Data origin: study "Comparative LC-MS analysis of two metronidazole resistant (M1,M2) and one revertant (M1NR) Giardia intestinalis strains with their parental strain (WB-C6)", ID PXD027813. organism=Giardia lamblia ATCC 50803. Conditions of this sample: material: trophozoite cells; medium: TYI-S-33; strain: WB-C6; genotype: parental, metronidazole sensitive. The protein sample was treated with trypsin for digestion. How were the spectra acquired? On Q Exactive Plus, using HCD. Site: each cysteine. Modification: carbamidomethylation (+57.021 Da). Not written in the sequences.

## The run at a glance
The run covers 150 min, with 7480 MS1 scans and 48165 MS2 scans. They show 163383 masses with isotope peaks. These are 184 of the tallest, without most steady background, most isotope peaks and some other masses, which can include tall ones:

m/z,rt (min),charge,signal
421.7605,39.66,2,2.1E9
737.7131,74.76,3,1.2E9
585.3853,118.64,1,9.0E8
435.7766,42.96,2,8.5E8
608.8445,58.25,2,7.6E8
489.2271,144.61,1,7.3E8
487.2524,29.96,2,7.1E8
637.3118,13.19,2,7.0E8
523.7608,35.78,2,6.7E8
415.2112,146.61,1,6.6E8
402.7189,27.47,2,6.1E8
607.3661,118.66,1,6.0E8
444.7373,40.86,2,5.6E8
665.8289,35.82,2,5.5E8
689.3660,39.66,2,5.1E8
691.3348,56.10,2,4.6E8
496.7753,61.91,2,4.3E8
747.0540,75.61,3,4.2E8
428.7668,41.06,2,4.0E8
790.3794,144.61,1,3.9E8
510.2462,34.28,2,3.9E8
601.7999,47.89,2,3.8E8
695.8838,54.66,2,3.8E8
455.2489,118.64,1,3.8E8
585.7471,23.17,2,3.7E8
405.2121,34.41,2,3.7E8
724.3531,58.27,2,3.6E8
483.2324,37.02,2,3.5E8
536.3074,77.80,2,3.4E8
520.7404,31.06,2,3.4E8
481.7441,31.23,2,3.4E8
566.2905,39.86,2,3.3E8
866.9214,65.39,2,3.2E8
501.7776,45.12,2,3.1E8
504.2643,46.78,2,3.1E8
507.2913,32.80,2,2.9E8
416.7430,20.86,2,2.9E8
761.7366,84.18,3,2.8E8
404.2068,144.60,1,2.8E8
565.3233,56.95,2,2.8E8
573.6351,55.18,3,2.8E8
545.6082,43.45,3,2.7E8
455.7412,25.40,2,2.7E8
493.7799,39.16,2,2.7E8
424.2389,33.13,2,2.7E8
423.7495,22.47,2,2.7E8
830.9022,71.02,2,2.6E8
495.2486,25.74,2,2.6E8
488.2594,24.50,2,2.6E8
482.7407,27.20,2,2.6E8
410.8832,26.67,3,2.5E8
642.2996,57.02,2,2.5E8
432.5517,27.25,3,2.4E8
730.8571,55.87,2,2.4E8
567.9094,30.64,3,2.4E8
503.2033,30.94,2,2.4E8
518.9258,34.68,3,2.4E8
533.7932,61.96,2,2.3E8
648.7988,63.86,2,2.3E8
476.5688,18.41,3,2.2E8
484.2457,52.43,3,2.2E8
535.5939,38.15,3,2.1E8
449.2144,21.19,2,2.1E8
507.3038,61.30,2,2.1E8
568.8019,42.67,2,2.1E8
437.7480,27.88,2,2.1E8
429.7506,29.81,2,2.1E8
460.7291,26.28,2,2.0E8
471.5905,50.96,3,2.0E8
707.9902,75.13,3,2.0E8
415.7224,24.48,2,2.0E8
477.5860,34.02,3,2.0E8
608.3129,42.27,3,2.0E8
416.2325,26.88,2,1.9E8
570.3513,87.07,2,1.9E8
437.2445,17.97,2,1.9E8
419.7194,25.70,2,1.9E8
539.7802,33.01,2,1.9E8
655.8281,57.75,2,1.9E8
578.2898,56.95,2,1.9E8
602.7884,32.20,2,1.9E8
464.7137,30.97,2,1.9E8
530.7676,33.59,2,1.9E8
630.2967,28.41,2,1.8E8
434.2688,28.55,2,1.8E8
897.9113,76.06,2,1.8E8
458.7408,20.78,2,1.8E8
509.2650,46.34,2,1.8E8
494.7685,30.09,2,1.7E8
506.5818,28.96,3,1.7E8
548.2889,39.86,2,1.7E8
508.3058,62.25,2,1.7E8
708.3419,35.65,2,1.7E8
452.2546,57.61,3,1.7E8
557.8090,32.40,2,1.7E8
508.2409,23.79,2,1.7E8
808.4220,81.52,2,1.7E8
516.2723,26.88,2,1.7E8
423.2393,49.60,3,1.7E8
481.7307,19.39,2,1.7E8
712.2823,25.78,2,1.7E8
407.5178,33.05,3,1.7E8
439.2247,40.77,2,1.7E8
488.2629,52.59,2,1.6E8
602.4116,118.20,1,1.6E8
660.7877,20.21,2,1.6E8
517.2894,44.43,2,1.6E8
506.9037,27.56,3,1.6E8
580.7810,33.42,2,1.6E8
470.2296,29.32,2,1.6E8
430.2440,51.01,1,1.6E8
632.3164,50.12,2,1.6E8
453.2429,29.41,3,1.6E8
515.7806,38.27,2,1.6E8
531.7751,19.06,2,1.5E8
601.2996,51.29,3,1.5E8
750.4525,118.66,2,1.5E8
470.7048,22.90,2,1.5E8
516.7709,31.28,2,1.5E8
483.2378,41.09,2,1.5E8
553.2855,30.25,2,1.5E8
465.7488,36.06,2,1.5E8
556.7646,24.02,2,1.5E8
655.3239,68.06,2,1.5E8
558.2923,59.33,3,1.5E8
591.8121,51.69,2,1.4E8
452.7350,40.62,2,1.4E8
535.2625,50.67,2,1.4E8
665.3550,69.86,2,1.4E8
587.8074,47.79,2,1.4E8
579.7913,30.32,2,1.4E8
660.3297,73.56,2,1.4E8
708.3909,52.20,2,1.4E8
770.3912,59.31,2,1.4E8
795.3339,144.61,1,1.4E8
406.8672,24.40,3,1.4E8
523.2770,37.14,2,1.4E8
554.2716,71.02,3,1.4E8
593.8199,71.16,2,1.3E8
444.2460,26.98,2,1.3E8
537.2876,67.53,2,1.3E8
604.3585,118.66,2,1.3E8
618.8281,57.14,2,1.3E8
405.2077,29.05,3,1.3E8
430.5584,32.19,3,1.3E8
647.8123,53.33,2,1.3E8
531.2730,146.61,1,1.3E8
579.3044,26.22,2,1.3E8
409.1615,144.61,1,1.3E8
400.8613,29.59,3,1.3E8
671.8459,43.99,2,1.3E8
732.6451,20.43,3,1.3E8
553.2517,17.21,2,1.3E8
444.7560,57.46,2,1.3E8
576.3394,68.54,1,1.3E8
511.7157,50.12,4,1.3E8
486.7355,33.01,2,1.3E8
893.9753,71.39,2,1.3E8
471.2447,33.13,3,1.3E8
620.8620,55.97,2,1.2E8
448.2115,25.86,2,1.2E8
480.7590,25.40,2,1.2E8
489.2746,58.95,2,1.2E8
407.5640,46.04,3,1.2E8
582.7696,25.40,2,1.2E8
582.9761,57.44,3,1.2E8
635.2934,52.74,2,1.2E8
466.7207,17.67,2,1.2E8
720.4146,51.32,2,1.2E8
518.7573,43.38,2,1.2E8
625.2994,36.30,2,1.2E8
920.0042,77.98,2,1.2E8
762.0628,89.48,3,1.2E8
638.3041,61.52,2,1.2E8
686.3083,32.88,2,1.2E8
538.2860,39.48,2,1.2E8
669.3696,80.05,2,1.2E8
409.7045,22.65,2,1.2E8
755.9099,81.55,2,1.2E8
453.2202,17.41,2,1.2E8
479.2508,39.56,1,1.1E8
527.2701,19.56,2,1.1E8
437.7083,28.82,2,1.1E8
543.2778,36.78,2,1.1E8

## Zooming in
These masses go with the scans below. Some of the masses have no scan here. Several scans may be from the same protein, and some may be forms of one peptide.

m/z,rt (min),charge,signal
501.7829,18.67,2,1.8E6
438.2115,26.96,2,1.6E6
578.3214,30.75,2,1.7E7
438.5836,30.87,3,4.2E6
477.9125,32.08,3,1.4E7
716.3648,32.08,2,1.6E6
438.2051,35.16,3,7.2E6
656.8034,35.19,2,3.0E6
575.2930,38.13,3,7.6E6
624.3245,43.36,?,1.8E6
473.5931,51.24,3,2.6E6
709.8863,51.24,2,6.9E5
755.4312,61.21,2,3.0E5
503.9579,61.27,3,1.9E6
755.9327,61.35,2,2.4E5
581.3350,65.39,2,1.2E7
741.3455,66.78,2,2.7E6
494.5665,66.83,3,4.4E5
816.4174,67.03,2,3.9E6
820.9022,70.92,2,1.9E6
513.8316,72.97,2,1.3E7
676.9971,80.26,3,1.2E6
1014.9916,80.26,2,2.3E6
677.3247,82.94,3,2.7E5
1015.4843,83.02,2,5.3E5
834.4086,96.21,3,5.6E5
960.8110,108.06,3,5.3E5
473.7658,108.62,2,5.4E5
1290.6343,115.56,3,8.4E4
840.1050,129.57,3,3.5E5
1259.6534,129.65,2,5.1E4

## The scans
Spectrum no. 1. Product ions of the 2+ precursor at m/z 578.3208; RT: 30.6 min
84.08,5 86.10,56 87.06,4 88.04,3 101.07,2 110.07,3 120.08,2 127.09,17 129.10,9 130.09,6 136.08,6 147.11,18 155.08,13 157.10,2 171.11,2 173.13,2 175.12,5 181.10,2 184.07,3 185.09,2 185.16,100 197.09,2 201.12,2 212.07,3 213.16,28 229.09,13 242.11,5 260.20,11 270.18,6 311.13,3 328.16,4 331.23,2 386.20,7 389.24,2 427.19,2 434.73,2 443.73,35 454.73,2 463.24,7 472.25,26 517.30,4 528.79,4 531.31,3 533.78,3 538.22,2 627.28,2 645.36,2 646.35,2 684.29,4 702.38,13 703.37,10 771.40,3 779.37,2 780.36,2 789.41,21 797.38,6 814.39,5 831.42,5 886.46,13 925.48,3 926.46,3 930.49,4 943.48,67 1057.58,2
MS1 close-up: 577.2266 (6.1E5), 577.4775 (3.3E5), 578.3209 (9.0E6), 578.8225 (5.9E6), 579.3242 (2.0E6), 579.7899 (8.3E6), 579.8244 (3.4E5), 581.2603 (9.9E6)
Peptide matches:
* VIGPSGQQEIK, 0.99
Source protein: H(+)-transporting two-sector ATPase (GL50803_007532, A8BYU1)
Fragment ions:
185.16: a2
943.48: y9
86.10: L/I immonium
443.73: y8²⁺
213.16: b2
472.25: y9²⁺
789.41: y7
147.11: y1
127.09: int(GP-CO)
886.46: y8
702.38: y6
155.08: int(GP)
260.20: y2
129.10: y1-H2O
386.20: y7-H2O²⁺
463.24: y9-H2O²⁺
270.18: b3
130.09: y1-NH3
84.08: K-NH3 immonium
242.11: int(GPS)
517.30: y4
528.79: y10²⁺
925.48: y9-H2O
926.46: y9-NH3
771.40: y7-H2O
171.11: int(IG)
389.24: y3
645.36: y5
101.07: Q immonium
185.09: int(PS)
157.10: int(PS-CO)
627.28: int(PSGQQE)
434.73: y8-H2O²⁺

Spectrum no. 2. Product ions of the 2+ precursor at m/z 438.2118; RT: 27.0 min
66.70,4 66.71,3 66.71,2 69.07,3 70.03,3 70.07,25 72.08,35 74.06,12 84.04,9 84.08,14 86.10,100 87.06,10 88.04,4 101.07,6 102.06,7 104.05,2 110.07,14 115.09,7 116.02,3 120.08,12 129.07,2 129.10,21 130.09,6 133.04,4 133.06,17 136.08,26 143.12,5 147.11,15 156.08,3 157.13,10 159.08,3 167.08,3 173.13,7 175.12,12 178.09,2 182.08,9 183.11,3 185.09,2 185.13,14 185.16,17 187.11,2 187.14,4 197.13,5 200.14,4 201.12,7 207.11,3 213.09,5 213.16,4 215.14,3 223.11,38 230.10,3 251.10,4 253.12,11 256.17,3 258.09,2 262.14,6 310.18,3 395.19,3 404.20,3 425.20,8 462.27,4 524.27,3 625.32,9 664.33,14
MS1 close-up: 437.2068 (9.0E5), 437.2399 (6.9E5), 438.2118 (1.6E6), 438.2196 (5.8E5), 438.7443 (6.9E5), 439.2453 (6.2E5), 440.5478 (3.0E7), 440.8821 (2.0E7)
Peptide matches:
* SYTVYDK, 0.85
* something unlisted, 0.15
Source protein: H(+)-transporting two-sector ATPase (GL50803_007532, A8BYU1)
Fragment ions:
223.11: a2
72.08: V immonium
136.08: Y immonium
129.10: y1-H2O
147.11: y1
84.08: K-NH3 immonium
74.06: T immonium
625.32: y5
425.20: y3
130.09: y1-NH3
262.14: y2
88.04: D immonium
251.10: b2
524.27: y4

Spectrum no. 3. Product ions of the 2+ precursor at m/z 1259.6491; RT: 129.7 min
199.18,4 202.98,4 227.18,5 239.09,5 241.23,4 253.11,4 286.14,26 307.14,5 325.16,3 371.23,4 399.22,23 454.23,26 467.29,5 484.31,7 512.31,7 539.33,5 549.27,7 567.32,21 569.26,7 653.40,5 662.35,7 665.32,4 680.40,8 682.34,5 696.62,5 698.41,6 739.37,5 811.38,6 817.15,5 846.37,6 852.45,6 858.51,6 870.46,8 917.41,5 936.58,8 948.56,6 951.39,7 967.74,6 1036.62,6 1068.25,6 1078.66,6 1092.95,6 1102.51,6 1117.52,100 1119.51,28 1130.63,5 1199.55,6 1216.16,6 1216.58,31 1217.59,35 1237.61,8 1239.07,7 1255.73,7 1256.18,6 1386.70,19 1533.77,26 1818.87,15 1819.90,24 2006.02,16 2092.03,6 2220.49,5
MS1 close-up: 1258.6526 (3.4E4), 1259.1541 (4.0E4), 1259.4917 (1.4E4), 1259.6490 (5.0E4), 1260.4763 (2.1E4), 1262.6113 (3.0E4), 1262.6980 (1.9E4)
Peptide matches:
* LGDLLSVGDIFGIVPENDLLECK picked at isotope +2, 0.99
Source protein: H(+)-transporting two-sector ATPase (GL50803_007532, A8BYU1)
Fragment ions:
1117.52: y9
1217.59: y10 13C
1216.58: y10
286.14: b3
1533.77: y13
399.22: b4
1386.70: y12
1818.87: y16
680.40: b7-H2O
870.46: b9
662.35: y5
484.31: a5
549.27: y4
512.31: b5
852.45: b9-H2O
698.41: b7
1199.55: y10-NH3
307.14: y2
682.34: int(PENDLL)
227.18: int(LL)
371.23: a4
199.18: int(LL-CO)

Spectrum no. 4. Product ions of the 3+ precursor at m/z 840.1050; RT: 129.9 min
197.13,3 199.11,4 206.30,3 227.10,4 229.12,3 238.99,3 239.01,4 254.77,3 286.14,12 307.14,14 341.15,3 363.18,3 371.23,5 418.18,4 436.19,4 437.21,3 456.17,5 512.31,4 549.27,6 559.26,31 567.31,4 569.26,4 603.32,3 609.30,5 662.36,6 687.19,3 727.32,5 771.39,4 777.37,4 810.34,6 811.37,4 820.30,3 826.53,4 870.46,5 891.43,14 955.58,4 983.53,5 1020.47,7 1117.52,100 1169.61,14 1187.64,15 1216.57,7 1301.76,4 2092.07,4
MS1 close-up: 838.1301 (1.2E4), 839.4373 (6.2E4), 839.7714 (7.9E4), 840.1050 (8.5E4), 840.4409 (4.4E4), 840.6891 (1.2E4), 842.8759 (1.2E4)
Peptide matches:
* LGDLLSVGDIFGIVPENDLLECK picked at isotope +2, 0.99
Source protein: H(+)-transporting two-sector ATPase (GL50803_007532, A8BYU1)
Fragment ions:
1117.52: y9
559.26: y9²⁺
1187.64: b12
307.14: y2
1169.61: b12-H2O
891.43: y7
286.14: b3
1216.57: y10
1020.47: y8
662.36: y5
549.27: y4
456.17: int(PEND)
983.53: b10
870.46: b9
227.10: int(PE)
199.11: int(PE-CO)
512.31: b5
436.19: y3
569.26: int(PENDL)
777.37: y6
418.18: y3-H2O
437.21: y7-H2O²⁺
229.12: int(DL)
341.15: int(PEN)
197.13: int(VP)

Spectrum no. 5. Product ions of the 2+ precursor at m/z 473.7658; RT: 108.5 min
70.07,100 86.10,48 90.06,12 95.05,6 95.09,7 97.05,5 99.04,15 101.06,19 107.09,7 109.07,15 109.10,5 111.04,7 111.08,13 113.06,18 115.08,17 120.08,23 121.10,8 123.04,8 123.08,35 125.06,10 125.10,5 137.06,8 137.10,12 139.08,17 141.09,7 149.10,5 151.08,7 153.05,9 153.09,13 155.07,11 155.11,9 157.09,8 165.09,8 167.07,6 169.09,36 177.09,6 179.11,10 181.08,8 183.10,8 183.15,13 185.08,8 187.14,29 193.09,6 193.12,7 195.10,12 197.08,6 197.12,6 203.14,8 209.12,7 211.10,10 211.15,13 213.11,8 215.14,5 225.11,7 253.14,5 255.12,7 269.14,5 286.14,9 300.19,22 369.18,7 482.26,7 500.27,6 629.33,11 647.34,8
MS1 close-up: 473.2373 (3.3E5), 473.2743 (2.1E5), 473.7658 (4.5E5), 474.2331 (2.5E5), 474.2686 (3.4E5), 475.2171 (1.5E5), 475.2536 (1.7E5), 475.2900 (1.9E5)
Peptide matches:
* TLDGLFPLA, 0.65
* something unlisted, 0.35
Source protein: H(+)-transporting two-sector ATPase (GL50803_007532, A8BYU1), if the peptide is right
Fragment ions:
70.07: P immonium
86.10: L/I immonium
187.14: a2
120.08: F immonium
300.19: y3
90.06: y1
629.33: b6-H2O
286.14: int(LDG)
203.14: y2
647.34: b6
482.26: b5-H2O
500.27: b5
215.14: b2

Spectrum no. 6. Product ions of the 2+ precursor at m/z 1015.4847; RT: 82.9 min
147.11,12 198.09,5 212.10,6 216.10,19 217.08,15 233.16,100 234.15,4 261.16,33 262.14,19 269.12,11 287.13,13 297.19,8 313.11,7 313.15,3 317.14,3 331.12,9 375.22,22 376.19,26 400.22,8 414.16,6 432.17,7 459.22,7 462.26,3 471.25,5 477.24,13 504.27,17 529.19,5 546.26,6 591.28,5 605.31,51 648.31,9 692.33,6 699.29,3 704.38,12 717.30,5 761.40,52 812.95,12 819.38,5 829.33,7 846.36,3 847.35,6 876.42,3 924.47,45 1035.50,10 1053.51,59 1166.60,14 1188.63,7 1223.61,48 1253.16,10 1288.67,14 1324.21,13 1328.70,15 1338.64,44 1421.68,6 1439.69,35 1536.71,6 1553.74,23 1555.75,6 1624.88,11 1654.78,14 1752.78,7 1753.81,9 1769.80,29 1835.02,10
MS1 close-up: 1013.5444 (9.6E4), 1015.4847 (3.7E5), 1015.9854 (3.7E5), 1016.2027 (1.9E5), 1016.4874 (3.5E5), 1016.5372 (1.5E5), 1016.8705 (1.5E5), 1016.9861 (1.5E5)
Peptide matches:
* FIDTNTN(deam)GIEYGVTELDK, 0.99
Source protein: H(+)-transporting two-sector ATPase (GL50803_007532, A8BYU1)
Fragment ions:
233.16: a2
1053.51: y9
761.40: y7
605.31: y5
1223.61: y11
924.47: y8
1338.64: y12
1439.69: y13
261.16: b2
1769.80: y16
376.19: b3
1553.74: y14
375.22: y3
262.14: y2
216.10: int(TN)
504.27: y4
217.08: int(DT)
1166.60: y10
1654.78: y15
477.24: b4
704.38: y6
147.11: y1
1035.50: y9-H2O
331.12: int(DTN)
1752.78: y16-NH3
313.11: int(DTN-H2O)
432.17: int(DTNT)
1536.71: y14-NH3
692.33: b6
847.35: b8-NH3
1421.68: y13-H2O
591.28: b5
198.09: int(TN-H2O)
819.38: y15-NH3²⁺
317.14: int(TNT)
846.36: b8-H2O

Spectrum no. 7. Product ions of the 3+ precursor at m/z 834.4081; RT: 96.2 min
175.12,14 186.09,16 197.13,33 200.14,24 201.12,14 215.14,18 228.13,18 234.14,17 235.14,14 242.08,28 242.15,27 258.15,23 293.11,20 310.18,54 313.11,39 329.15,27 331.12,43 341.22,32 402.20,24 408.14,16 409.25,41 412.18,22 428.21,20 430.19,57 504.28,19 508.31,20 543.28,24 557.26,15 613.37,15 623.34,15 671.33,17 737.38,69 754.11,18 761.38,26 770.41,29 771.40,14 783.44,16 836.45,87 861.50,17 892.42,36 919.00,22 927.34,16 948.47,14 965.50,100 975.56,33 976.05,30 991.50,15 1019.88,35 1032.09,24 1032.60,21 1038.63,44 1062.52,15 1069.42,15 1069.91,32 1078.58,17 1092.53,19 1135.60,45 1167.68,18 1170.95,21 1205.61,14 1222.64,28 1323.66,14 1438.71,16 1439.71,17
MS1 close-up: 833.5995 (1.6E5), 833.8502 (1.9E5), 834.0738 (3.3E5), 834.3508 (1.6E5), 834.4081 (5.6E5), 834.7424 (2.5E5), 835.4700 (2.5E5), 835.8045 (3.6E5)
Peptide matches:
* GDSAVIQVYEDTSGLEVNDVVYK picked at isotope +1, 0.99
Source protein: H(+)-transporting two-sector ATPase (GL50803_007532, A8BYU1)
Fragment ions:
965.50: y8
836.45: y7
737.38: y6
430.19: b5
310.18: y2
1135.60: y10
331.12: b4
409.25: y3
313.11: b4-H2O
341.22: int(VIQ)
770.41: b8
1222.64: y11
242.08: b3-H2O
242.15: int(IQ)
329.15: int(VND)
200.14: int(QV-CO)
543.28: b6
402.20: a5
258.15: int(SAV)
412.18: b5-H2O
293.11: int(YE)
508.31: y4
228.13: int(QV)
1078.58: y9
671.33: b7
1439.71: y13 13C
1438.71: y13
408.14: int(YED)
1062.52: b10
623.34: y5
1323.66: y12
948.47: y8-NH3
1205.61: y11-NH3

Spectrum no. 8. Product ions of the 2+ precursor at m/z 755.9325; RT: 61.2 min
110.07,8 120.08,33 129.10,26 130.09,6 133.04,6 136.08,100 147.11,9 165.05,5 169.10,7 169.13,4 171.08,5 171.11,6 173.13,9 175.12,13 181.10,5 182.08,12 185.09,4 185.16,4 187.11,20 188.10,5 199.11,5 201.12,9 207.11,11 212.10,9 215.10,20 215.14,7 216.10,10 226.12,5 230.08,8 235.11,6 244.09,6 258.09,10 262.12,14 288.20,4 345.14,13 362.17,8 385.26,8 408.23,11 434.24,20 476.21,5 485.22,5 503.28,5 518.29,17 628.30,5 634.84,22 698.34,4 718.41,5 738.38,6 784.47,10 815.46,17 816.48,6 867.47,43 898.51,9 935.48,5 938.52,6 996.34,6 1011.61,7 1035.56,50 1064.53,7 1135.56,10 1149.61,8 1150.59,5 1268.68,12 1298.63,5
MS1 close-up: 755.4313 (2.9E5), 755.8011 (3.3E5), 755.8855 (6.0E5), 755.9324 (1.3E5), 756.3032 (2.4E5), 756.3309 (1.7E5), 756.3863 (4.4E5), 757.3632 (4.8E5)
Peptide matches:
* KLPCINPLITGQR picked at isotope +1, 0.90
Source protein: H(+)-transporting two-sector ATPase (GL50803_007532, A8BYU1)
Fragment ions:
634.84: y11²⁺
175.12: y1
1268.68: y11
784.47: y7
898.51: y8
133.04: C(cam) immonium

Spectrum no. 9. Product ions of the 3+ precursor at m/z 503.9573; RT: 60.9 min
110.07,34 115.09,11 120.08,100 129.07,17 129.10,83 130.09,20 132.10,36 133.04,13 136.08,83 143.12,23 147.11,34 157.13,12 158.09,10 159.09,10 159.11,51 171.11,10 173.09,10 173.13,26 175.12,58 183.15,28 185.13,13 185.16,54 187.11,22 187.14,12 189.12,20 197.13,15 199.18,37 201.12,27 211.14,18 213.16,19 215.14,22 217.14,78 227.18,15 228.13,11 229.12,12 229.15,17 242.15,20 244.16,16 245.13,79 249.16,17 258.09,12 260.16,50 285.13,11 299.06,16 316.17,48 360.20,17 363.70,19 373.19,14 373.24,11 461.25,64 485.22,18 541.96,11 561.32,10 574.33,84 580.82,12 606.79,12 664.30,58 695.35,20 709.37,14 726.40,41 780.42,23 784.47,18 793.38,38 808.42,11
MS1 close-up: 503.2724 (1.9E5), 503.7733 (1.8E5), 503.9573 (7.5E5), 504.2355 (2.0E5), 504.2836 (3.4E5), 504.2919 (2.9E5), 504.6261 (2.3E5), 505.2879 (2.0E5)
Peptide matches:
* KLPCINPLITGQR, 0.90
Source protein: H(+)-transporting two-sector ATPase (GL50803_007532, A8BYU1)
Fragment ions:
574.33: y5
461.25: y4
175.12: y1
726.40: b6
363.70: b6²⁺
784.47: y7
360.20: y3
709.37: b6-NH3
133.04: C(cam) immonium
158.09: y1-NH3

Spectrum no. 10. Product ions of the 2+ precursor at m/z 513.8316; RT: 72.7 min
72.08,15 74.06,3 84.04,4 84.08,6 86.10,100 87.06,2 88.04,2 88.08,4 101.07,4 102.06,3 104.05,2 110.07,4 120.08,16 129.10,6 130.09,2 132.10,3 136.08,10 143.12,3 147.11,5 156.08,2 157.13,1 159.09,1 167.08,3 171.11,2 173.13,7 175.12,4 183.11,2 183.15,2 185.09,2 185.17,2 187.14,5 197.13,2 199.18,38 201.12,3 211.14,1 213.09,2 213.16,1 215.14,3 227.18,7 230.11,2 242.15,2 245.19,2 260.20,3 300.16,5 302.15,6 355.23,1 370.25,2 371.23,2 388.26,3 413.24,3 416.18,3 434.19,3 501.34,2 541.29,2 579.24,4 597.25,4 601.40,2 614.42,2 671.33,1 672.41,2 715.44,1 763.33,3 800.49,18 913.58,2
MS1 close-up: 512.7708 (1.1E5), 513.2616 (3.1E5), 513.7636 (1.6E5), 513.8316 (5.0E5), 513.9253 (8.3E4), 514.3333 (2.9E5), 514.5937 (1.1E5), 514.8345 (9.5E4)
Peptide matches:
* LIGEIIQLK, 0.99
Source protein: H(+)-transporting two-sector ATPase (GL50803_007532, A8BYU1)
Fragment ions:
86.10: L/I immonium
199.18: a2
800.49: y7
227.18: b2
129.10: y1-H2O
84.08: K-NH3 immonium
147.11: y1
300.16: int(IGE)
84.04: E-H2O immonium
101.07: Q immonium
413.24: b4
388.26: y3
102.06: E immonium
143.12: int(IG-CO)
260.20: y2
242.15: int(IQ)
171.11: int(IG)
130.09: y1-NH3
614.42: y5
501.34: y4
913.58: y8
371.23: y3-NH3
370.25: y3-H2O
355.23: int(IIQ)

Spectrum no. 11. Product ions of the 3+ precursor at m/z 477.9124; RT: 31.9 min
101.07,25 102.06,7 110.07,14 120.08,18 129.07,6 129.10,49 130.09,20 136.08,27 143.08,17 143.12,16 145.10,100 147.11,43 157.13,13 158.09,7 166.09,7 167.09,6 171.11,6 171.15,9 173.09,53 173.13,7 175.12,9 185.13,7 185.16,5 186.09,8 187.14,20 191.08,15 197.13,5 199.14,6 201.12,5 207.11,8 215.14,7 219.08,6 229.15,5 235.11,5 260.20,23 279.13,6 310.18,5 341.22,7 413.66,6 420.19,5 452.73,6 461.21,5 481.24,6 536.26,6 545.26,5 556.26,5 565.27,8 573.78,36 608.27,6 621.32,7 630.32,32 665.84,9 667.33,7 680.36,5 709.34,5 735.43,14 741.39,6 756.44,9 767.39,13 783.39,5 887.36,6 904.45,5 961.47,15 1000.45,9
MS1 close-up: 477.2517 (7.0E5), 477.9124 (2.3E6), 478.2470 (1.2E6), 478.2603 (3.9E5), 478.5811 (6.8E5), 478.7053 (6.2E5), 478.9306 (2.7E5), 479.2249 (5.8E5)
Peptide matches:
* TALGQGHSYQELK, 0.99
Source protein: H(+)-transporting two-sector ATPase (GL50803_007532, A8BYU1)
Fragment ions:
145.10: a2
173.09: b2
129.10: y1-H2O
147.11: y1
573.78: y10²⁺
630.32: y11²⁺
136.08: Y immonium
101.07: Q immonium
260.20: y2
130.09: y1-NH3
143.12: int(LG-CO)
961.47: y8
110.07: H immonium
767.39: y6
157.13: int(AL-CO)
665.84: y12²⁺
565.27: y10-NH3²⁺
186.09: int(GQ)
102.06: E immonium
158.09: int(GQ-CO)
621.32: y11-H2O²⁺
185.13: int(AL)
536.26: y9-H2O²⁺
171.11: int(LG)
481.24: y8²⁺
452.73: y7²⁺
545.26: y9²⁺
680.36: y5
904.45: y7

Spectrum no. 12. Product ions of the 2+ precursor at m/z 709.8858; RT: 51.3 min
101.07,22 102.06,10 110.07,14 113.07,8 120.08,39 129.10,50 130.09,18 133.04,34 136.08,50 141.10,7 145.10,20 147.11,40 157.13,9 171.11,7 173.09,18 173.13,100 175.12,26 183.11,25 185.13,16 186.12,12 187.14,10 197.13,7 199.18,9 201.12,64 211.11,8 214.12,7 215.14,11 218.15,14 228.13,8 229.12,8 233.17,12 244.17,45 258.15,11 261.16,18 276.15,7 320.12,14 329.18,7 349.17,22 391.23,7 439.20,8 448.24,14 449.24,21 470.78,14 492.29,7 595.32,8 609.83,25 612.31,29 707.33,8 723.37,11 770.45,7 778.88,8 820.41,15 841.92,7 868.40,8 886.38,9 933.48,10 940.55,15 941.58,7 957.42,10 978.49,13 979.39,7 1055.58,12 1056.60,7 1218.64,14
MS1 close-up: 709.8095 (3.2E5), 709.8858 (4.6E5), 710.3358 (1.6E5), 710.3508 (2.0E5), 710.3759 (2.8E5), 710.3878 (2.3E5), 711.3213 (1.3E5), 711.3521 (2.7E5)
Peptide matches:
* SIYDGIQRPLEK, 0.99
Source protein: H(+)-transporting two-sector ATPase (GL50803_007532, A8BYU1)
Fragment ions:
173.13: a2
201.12: b2
129.10: y1-H2O
136.08: Y immonium
147.11: y1
609.83: y10²⁺
183.11: b2-H2O
101.07: Q immonium
130.09: y1-NH3
940.55: y8
470.78: y8²⁺
1218.64: y10
1055.58: y9
258.15: y2-H2O
102.06: E immonium
933.48: b8
276.15: y2
770.45: y6

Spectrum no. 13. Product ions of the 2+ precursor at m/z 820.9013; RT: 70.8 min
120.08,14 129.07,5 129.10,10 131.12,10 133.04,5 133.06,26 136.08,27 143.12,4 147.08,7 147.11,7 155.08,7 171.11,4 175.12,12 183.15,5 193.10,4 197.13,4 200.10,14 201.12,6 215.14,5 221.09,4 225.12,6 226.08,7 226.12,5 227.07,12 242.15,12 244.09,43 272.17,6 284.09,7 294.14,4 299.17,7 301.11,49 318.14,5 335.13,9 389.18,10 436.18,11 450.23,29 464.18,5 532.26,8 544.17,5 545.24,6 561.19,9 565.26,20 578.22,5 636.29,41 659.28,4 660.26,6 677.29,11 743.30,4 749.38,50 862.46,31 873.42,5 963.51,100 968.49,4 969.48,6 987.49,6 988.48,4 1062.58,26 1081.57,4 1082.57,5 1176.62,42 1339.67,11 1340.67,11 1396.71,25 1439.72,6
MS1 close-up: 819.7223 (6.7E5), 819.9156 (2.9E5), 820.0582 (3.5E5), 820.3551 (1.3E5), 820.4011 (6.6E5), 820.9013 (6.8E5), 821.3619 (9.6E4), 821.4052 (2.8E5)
Peptide matches:
* DQGYNVTLLADSTSR picked at isotope +1, 0.99
Source protein: H(+)-transporting two-sector ATPase (GL50803_007532, A8BYU1)
Fragment ions:
963.51: y9
749.38: y7
301.11: b3
244.09: b2
1176.62: y11
636.29: y6
862.46: y8
450.23: y4
136.08: Y immonium
1062.58: y10
1396.71: y13
565.26: y5
227.07: b2-NH3
175.12: y1
436.18: a4
677.29: b6
561.19: b5-NH3
335.13: int(GYN)
226.08: b2-H2O
284.09: b3-NH3
660.26: b6-NH3
201.12: int(VT)
215.14: int(TL)
578.22: b5
464.18: b4
873.42: b8-H2O
659.28: b6-H2O
221.09: int(GY)
197.13: int(TL-H2O)
193.10: int(GY-CO)

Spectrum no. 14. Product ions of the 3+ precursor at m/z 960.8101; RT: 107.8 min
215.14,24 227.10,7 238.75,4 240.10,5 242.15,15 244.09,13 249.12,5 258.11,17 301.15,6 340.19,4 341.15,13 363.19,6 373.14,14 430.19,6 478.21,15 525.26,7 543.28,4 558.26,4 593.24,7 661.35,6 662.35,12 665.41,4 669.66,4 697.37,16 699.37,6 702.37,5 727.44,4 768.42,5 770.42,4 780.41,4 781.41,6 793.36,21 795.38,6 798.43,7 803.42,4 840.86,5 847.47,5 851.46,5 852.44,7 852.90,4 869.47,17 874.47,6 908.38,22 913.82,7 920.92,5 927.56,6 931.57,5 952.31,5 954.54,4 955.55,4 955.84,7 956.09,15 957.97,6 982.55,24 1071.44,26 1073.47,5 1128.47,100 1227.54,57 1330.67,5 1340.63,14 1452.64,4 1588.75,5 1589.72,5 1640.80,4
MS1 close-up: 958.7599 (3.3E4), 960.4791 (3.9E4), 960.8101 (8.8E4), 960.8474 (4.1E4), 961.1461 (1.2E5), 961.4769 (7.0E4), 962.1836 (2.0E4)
Peptide matches:
* TLLQNEVAIQETAQLVGYDSLDDSEK picked at isotope +1, 0.99
Source protein: H(+)-transporting two-sector ATPase (GL50803_007532, A8BYU1)
Fragment ions:
1128.47: y10
1227.54: y11
1071.44: y9
215.14: b2
982.55: b9
908.38: y8
793.36: y7
869.47: b8
258.11: int(QE)
242.15: int(LQ)
478.21: y4
1340.63: y12
244.09: int(NE)
593.24: y5
852.44: b8-NH3
798.43: b7
363.19: y3
699.37: b6
301.15: int(TAQ)
781.41: b7-NH3
430.19: int(QETA)
240.10: int(QE-H2O)
851.46: b8-H2O

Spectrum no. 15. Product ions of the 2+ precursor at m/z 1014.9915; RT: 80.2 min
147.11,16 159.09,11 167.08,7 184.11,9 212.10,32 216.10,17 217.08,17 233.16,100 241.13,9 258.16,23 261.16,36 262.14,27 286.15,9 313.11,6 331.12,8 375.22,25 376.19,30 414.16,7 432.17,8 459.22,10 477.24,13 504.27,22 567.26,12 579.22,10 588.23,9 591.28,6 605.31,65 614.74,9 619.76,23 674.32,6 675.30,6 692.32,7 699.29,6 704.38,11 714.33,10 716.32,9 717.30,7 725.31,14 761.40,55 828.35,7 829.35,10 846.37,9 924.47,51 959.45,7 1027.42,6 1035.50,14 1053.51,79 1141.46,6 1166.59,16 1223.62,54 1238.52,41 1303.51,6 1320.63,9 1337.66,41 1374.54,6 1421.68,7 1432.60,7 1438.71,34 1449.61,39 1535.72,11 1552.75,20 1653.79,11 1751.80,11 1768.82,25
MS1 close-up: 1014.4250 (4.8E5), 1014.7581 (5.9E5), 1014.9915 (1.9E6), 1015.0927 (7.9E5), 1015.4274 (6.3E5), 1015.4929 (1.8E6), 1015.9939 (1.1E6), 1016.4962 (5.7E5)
Relative to scan 6, the neutral mass is about 0.99 Da lighter. Recurring here: scan 6's y4, y5, y6, y7, y8, y9, y10 and y11. Moved by the same mass: that scan's y12 to 1337.66, y13 to 1438.71, y14 to 1552.75, y15 to 1653.79, y16 to 1768.82.
Peptide matches:
* FIDTNTNGIEYGVTELDK, 0.99
Source protein: H(+)-transporting two-sector ATPase (GL50803_007532, A8BYU1)
Fragment ions:
233.16: a2
1053.51: y9
605.31: y5
761.40: y7
1223.62: y11
924.47: y8
1337.66: y12
261.16: b2
1438.71: y13
376.19: b3
262.14: y2
375.22: y3
1768.82: y16
504.27: y4
1552.75: y14
216.10: int(TN)
217.08: int(DT)
1166.59: y10
147.11: y1
1035.50: y9-H2O
477.24: b4
1751.80: y16-NH3
1535.72: y14-NH3
704.38: y6
1653.79: y15
459.22: b4-H2O
846.37: b8-NH3
1320.63: y12-NH3
432.17: int(DTNT)
331.12: int(DTN)
1421.68: y13-NH3
692.32: b6
959.45: b9-NH3
591.28: b5
674.32: b6-H2O
313.11: int(DTN-H2O)
675.30: b6-NH3

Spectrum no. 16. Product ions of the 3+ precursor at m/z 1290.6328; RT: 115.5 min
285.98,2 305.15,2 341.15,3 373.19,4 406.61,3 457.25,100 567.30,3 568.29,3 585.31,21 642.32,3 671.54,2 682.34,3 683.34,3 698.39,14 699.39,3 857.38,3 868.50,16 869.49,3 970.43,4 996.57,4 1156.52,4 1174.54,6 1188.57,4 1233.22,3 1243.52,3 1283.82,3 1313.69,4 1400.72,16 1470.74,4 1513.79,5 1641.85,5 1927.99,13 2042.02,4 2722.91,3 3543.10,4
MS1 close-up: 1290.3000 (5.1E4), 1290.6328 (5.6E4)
Peptide matches:
* VICLGNSN(deam)GAWSPENILDPTSGAISSTEQGLLQPGQR picked at isotope +2, 0.75
* VICLGN(deam)SNGAWSPENILDPTSGAISSTEQGLLQPGQR picked at isotope +2, 0.15
* something unlisted, 0.10
Source protein: H(+)-transporting two-sector ATPase (GL50803_007532, A8BYU1)
Fragment ions for the first candidate:
457.25: y4
585.31: y5
1400.72: y13
868.50: y8
698.39: y6
1513.79: y14
1641.85: y16
1156.52: b11-NH3
970.43: b10-NH3
996.57: y9
1313.69: y12
373.19: b3
2042.02: y20
1243.52: b12-NH3
341.15: int(PEN)
683.34: int(PENILD) 13C
682.34: int(PENILD)
568.29: y5-NH3

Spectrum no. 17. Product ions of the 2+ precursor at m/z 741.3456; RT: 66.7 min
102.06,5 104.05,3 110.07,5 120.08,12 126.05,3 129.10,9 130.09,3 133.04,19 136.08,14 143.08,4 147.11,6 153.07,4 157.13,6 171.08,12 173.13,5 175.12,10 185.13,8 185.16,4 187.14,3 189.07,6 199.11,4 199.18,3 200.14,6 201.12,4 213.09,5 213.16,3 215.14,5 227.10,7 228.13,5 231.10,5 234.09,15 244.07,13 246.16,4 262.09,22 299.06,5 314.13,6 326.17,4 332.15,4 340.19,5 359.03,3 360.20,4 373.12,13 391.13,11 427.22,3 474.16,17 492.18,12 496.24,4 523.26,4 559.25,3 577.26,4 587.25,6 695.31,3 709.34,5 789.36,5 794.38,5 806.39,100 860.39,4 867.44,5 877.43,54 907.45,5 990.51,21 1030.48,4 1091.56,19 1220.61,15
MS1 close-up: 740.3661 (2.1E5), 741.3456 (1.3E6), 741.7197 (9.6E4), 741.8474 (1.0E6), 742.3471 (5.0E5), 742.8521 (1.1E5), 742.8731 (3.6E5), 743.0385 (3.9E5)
Peptide matches:
* CTETLAPWYNAR, 0.99
Source protein: H(+)-transporting two-sector ATPase (GL50803_007532, A8BYU1)
Fragment ions:
806.39: y6
877.43: y7
262.09: b2
990.51: y8
1091.56: y9
133.04: a1
474.16: b4-H2O
1220.61: y10
234.09: a2
136.08: Y immonium
373.12: b3-H2O
244.07: b2-H2O
492.18: b4
391.13: b3
175.12: y1
185.13: int(LA)
314.13: int(TET-H2O)
587.25: b5-H2O
157.13: int(LA-CO)
215.14: int(TL)
709.34: y5
789.36: y6-NH3
231.10: int(TE)
102.06: E immonium
213.09: int(TE-H2O)
523.26: y4
360.20: y3
246.16: y2
332.15: int(TET)
187.14: int(TL-CO)

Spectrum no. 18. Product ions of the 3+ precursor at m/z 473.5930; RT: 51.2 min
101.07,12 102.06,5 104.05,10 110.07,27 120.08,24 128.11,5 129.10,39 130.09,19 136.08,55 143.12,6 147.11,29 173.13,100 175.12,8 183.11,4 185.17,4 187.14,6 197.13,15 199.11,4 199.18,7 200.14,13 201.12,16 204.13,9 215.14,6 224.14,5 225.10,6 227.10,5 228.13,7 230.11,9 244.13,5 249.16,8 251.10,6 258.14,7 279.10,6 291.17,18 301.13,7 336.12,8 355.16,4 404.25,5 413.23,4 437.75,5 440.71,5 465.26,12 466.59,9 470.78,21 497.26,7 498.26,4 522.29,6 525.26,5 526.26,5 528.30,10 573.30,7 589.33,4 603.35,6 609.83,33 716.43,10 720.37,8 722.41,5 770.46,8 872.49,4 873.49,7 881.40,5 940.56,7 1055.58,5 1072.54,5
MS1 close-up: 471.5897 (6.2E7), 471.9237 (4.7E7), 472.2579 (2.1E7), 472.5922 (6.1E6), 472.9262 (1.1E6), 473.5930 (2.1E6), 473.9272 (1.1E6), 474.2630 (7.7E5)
Same neutral mass as scan 12, at another charge and at about the same time. Shared peaks include that scan's b2, y1, y8, y8²⁺, y9 and y10²⁺.
Peptide matches:
* SIYDGIQRPLEK, 0.90
Source protein: H(+)-transporting two-sector ATPase (GL50803_007532, A8BYU1)
Fragment ions:
173.13: a2
136.08: Y immonium
129.10: y1-H2O
609.83: y10²⁺
147.11: y1
470.78: y8²⁺
130.09: y1-NH3
201.12: b2
101.07: Q immonium
528.30: y9²⁺
336.12: int(YDG)
940.56: y8
258.14: y2-H2O
251.10: int(YD-CO)
279.10: int(YD)
102.06: E immonium
1055.58: y9
183.11: b2-H2O

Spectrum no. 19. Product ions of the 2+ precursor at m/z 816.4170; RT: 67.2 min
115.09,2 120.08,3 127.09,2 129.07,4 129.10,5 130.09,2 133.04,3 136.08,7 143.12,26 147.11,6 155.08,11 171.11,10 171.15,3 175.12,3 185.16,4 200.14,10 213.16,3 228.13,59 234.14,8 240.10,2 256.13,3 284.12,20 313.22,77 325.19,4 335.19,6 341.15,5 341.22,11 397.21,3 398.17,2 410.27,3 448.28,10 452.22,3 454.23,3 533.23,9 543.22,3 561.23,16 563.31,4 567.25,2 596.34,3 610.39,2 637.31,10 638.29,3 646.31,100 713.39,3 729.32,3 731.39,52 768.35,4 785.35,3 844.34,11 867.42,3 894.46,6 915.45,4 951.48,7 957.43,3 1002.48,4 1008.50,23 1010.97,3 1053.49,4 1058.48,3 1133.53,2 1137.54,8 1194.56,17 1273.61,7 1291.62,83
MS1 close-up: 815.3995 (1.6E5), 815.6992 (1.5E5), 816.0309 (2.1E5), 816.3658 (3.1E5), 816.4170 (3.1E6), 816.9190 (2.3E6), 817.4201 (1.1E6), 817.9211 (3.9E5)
Peptide matches:
* LGGIPGEGGYPADLTSK, 0.99
Source protein: H(+)-transporting two-sector ATPase (GL50803_007532, A8BYU1)
Fragment ions:
646.31: y13²⁺
1291.62: y13
313.22: a4
228.13: b3
731.39: y7
143.12: a2
1008.50: y10
284.12: int(PGE)
1194.56: y12
561.23: int(PGEGGY)
155.08: int(PG)
341.22: b4
448.28: y4
200.14: a3
171.11: b2
637.31: y13-H2O²⁺
234.14: y2
1137.54: y11
136.08: Y immonium
1273.61: y13-H2O
951.48: y9
335.19: y3
894.46: y8
147.11: y1
129.10: y1-H2O
341.15: int(PGEG)
325.19: int(GGIP)
563.31: y5
713.39: y7-H2O
130.09: y1-NH3
127.09: int(PG-CO)
398.17: int(PGEGG)
Likely co-fragmented peptide: VLNSYWVAQDGSYK, 2+, precursor 815.40. Ions: b2 213.16, y3 397.21, y4 454.23, y7 768.35, y8 867.42

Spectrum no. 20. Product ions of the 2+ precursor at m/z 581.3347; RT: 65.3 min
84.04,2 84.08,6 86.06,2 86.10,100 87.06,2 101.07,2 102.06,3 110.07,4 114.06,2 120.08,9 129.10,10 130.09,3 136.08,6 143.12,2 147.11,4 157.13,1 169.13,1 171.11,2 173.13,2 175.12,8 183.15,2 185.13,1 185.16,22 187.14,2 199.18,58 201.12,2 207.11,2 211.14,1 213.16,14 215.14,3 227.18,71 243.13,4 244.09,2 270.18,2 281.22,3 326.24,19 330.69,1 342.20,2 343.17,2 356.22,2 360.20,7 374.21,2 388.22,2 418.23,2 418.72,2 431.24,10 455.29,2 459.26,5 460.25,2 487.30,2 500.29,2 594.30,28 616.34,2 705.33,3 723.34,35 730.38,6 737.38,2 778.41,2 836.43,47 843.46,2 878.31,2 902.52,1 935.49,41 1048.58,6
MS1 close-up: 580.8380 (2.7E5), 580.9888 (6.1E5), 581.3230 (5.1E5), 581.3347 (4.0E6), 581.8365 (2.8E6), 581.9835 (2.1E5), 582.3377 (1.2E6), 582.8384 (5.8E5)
Peptide matches:
* ILVLEYAGQR, 0.99
Source protein: H(+)-transporting two-sector ATPase (GL50803_007532, A8BYU1)
Fragment ions:
86.10: L/I immonium
227.18: b2
199.18: a2
836.43: y7
935.49: y8
723.34: y6
594.30: y5
326.24: b3
431.24: y4
175.12: y1
360.20: y3
136.08: Y immonium
1048.58: y9
243.13: int(LE)
102.06: E immonium
215.14: int(LE-CO)
705.33: y6-H2O
342.20: int(VLE)
101.07: Q immonium
343.17: y3-NH3
84.04: E-H2O immonium
455.29: int(LVLE)
Likely co-fragmented peptide: VIAEKDEIINELQAR, 3+, precursor 580.99. Ions: b2 213.16, y3 374.21, y4 487.30, y5 616.34, y6 730.38

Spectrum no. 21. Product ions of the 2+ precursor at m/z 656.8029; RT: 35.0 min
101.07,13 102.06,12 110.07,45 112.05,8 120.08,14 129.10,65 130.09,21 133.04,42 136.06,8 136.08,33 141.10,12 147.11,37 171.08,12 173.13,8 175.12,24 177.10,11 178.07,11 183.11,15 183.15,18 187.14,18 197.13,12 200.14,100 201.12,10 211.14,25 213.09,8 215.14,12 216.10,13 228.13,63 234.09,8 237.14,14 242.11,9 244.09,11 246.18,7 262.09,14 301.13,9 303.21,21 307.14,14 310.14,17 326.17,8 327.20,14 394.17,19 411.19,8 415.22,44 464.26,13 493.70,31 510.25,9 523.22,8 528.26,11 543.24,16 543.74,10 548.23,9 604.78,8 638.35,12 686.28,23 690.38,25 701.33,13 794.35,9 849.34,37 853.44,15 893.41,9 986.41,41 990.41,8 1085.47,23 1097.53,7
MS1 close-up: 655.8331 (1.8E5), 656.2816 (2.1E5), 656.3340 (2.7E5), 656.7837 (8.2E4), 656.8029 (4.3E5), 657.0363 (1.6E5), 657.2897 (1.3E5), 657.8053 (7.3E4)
Peptide matches:
* NIVHYYESCK, 0.99
Source protein: H(+)-transporting two-sector ATPase (GL50803_007532, A8BYU1)
Fragment ions:
200.14: a2
129.10: y1-H2O
228.13: b2
110.07: H immonium
133.04: C(cam) immonium
986.41: y7
147.11: y1
849.34: y6
136.08: Y immonium
493.70: y7²⁺
1085.47: y8
686.28: y5
130.09: y1-NH3
394.17: y3
543.24: y8²⁺
237.14: int(VH)
327.20: b3
307.14: y2
464.26: b4
102.06: E immonium
301.13: int(HY)
523.22: y4

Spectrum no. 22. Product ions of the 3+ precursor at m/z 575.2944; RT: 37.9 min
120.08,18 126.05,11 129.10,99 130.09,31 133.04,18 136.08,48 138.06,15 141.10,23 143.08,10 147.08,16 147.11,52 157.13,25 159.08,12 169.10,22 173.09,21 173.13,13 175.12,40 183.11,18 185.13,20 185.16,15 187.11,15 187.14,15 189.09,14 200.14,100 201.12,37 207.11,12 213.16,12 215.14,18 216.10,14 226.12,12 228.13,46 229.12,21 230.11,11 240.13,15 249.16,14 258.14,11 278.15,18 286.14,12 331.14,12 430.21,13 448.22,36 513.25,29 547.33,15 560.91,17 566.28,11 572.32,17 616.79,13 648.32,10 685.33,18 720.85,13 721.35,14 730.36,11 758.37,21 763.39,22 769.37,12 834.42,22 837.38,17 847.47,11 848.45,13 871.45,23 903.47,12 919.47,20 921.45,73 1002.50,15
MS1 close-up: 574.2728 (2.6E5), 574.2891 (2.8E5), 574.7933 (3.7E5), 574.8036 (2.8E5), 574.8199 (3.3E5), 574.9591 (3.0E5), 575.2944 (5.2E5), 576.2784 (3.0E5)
Peptide matches:
* IAPAATDAYTVKDEEK picked at isotope +2, 0.90
Source protein: H(+)-transporting two-sector ATPase (GL50803_007532, A8BYU1)
Fragment ions:
129.10: y1-H2O
147.11: y1
136.08: Y immonium
130.09: y1-NH3
513.25: y14³⁺
157.13: a2
185.13: b2
685.33: y12²⁺
721.35: y13²⁺ 13C
720.85: y13²⁺
769.37: y14²⁺
730.36: y6-NH3
258.14: y2-H2O
648.32: y5

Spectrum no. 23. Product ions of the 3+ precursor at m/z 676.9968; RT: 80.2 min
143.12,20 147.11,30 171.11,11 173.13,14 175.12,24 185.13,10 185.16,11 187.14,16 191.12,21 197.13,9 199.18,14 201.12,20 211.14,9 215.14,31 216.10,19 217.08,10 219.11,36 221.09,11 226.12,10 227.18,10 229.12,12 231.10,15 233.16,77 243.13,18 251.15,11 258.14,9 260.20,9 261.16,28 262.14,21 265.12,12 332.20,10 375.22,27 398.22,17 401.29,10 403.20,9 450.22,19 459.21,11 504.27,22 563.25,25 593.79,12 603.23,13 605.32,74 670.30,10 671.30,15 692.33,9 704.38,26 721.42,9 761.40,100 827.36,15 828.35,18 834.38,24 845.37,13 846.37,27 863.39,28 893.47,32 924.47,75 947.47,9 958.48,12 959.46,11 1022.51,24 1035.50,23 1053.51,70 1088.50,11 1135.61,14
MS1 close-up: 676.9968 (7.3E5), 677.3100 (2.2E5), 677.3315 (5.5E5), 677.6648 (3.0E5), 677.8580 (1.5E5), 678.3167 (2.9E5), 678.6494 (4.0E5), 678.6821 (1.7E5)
Same neutral mass as scan 15, in a different charge state and at about the same time. Shared peaks include that scan's y2, y3, y4, y5, y6, y7, y8 and y9.
Peptide matches:
* FIDTNTNGIEYGVTELDK, 0.99
Source protein: H(+)-transporting two-sector ATPase (GL50803_007532, A8BYU1)
Fragment ions:
761.40: y7
233.16: a2
924.47: y8
605.32: y5
1053.51: y9
215.14: int(IE-CO)
147.11: y1
863.39: b8
261.16: b2
375.22: y3
846.37: b8-NH3
704.38: y6
1035.50: y9-H2O
504.27: y4
262.14: y2
201.12: int(VT)
143.12: int(GI-CO)
216.10: int(TN)
243.13: int(IE)
231.10: int(TE)
173.13: int(VT-CO)
845.37: b8-H2O
229.12: int(ID)
171.11: int(GI)
221.09: int(YG)
459.21: int(TELD)
217.08: int(DT)
692.33: b6
258.14: int(GVT)

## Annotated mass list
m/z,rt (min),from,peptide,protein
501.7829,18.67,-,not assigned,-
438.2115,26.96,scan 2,SYTVYDK,H(+)-transporting two-sector ATPase (A8BYU1)
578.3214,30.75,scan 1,VIGPSGQQEIK,H(+)-transporting two-sector ATPase (A8BYU1)
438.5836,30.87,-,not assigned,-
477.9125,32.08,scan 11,TALGQGHSYQELK,H(+)-transporting two-sector ATPase (A8BYU1)
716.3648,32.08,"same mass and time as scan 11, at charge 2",TALGQGHSYQELK,H(+)-transporting two-sector ATPase (A8BYU1)
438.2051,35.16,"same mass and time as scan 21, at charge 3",NIVHYYESCK,H(+)-transporting two-sector ATPase (A8BYU1)
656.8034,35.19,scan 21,NIVHYYESCK,H(+)-transporting two-sector ATPase (A8BYU1)
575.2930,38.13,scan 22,IAPAATDAYTVKDEEK picked at isotope +2,H(+)-transporting two-sector ATPase (A8BYU1)
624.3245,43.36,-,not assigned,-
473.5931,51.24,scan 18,SIYDGIQRPLEK,H(+)-transporting two-sector ATPase (A8BYU1)
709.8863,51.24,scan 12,SIYDGIQRPLEK,H(+)-transporting two-sector ATPase (A8BYU1)
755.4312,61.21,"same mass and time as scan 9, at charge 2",KLPCINPLITGQR,H(+)-transporting two-sector ATPase (A8BYU1)
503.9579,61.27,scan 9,KLPCINPLITGQR,H(+)-transporting two-sector ATPase (A8BYU1)
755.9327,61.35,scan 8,KLPCINPLITGQR picked at isotope +1,H(+)-transporting two-sector ATPase (A8BYU1)
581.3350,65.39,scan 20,ILVLEYAGQR,H(+)-transporting two-sector ATPase (A8BYU1)
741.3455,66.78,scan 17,CTETLAPWYNAR,H(+)-transporting two-sector ATPase (A8BYU1)
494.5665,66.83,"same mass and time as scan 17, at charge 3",CTETLAPWYNAR,H(+)-transporting two-sector ATPase (A8BYU1)
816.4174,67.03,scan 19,LGGIPGEGGYPADLTSK,H(+)-transporting two-sector ATPase (A8BYU1)
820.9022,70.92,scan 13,DQGYNVTLLADSTSR picked at isotope +1,H(+)-transporting two-sector ATPase (A8BYU1)
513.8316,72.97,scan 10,LIGEIIQLK,H(+)-transporting two-sector ATPase (A8BYU1)
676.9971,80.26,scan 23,FIDTNTNGIEYGVTELDK,H(+)-transporting two-sector ATPase (A8BYU1)
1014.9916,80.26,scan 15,FIDTNTNGIEYGVTELDK,H(+)-transporting two-sector ATPase (A8BYU1)
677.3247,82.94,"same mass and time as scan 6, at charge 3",FIDTNTN(deam)GIEYGVTELDK,H(+)-transporting two-sector ATPase (A8BYU1)
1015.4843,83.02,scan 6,FIDTNTN(deam)GIEYGVTELDK,H(+)-transporting two-sector ATPase (A8BYU1)
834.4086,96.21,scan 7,GDSAVIQVYEDTSGLEVNDVVYK picked at isotope +1,H(+)-transporting two-sector ATPase (A8BYU1)
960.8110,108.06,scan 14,TLLQNEVAIQETAQLVGYDSLDDSEK picked at isotope +1,H(+)-transporting two-sector ATPase (A8BYU1)
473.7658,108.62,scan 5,TLDGLFPLA (uncertain),"H(+)-transporting two-sector ATPase (A8BYU1), if the peptide is right"
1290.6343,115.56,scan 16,VICLGNSN(deam)GAWSPENILDPTSGAISSTEQGLLQPGQR picked at isotope +2 (uncertain),H(+)-transporting two-sector ATPase (A8BYU1)
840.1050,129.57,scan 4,LGDLLSVGDIFGIVPENDLLECK picked at isotope +2,H(+)-transporting two-sector ATPase (A8BYU1)
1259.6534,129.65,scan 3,LGDLLSVGDIFGIVPENDLLECK picked at isotope +2,H(+)-transporting two-sector ATPase (A8BYU1)

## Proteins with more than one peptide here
- Scans 1, 2, 3, 4, 6, 7, 8, 9, 10, 11, 12, 13, 14, 15, 16, 17, 18, 19, 20, 21, 22 and 23: 17 peptides of H(+)-transporting two-sector ATPase (GL50803_007532, A8BYU1). These scans cover residues 41-72, 88-99, 132-154, 180-205, 225-237, 307-317, 357-371, 383-399, 410-446, 503-514, 527-552, 570-576, 589-611 and 626-643 of its 655 residues. Scan 5 may belong here too.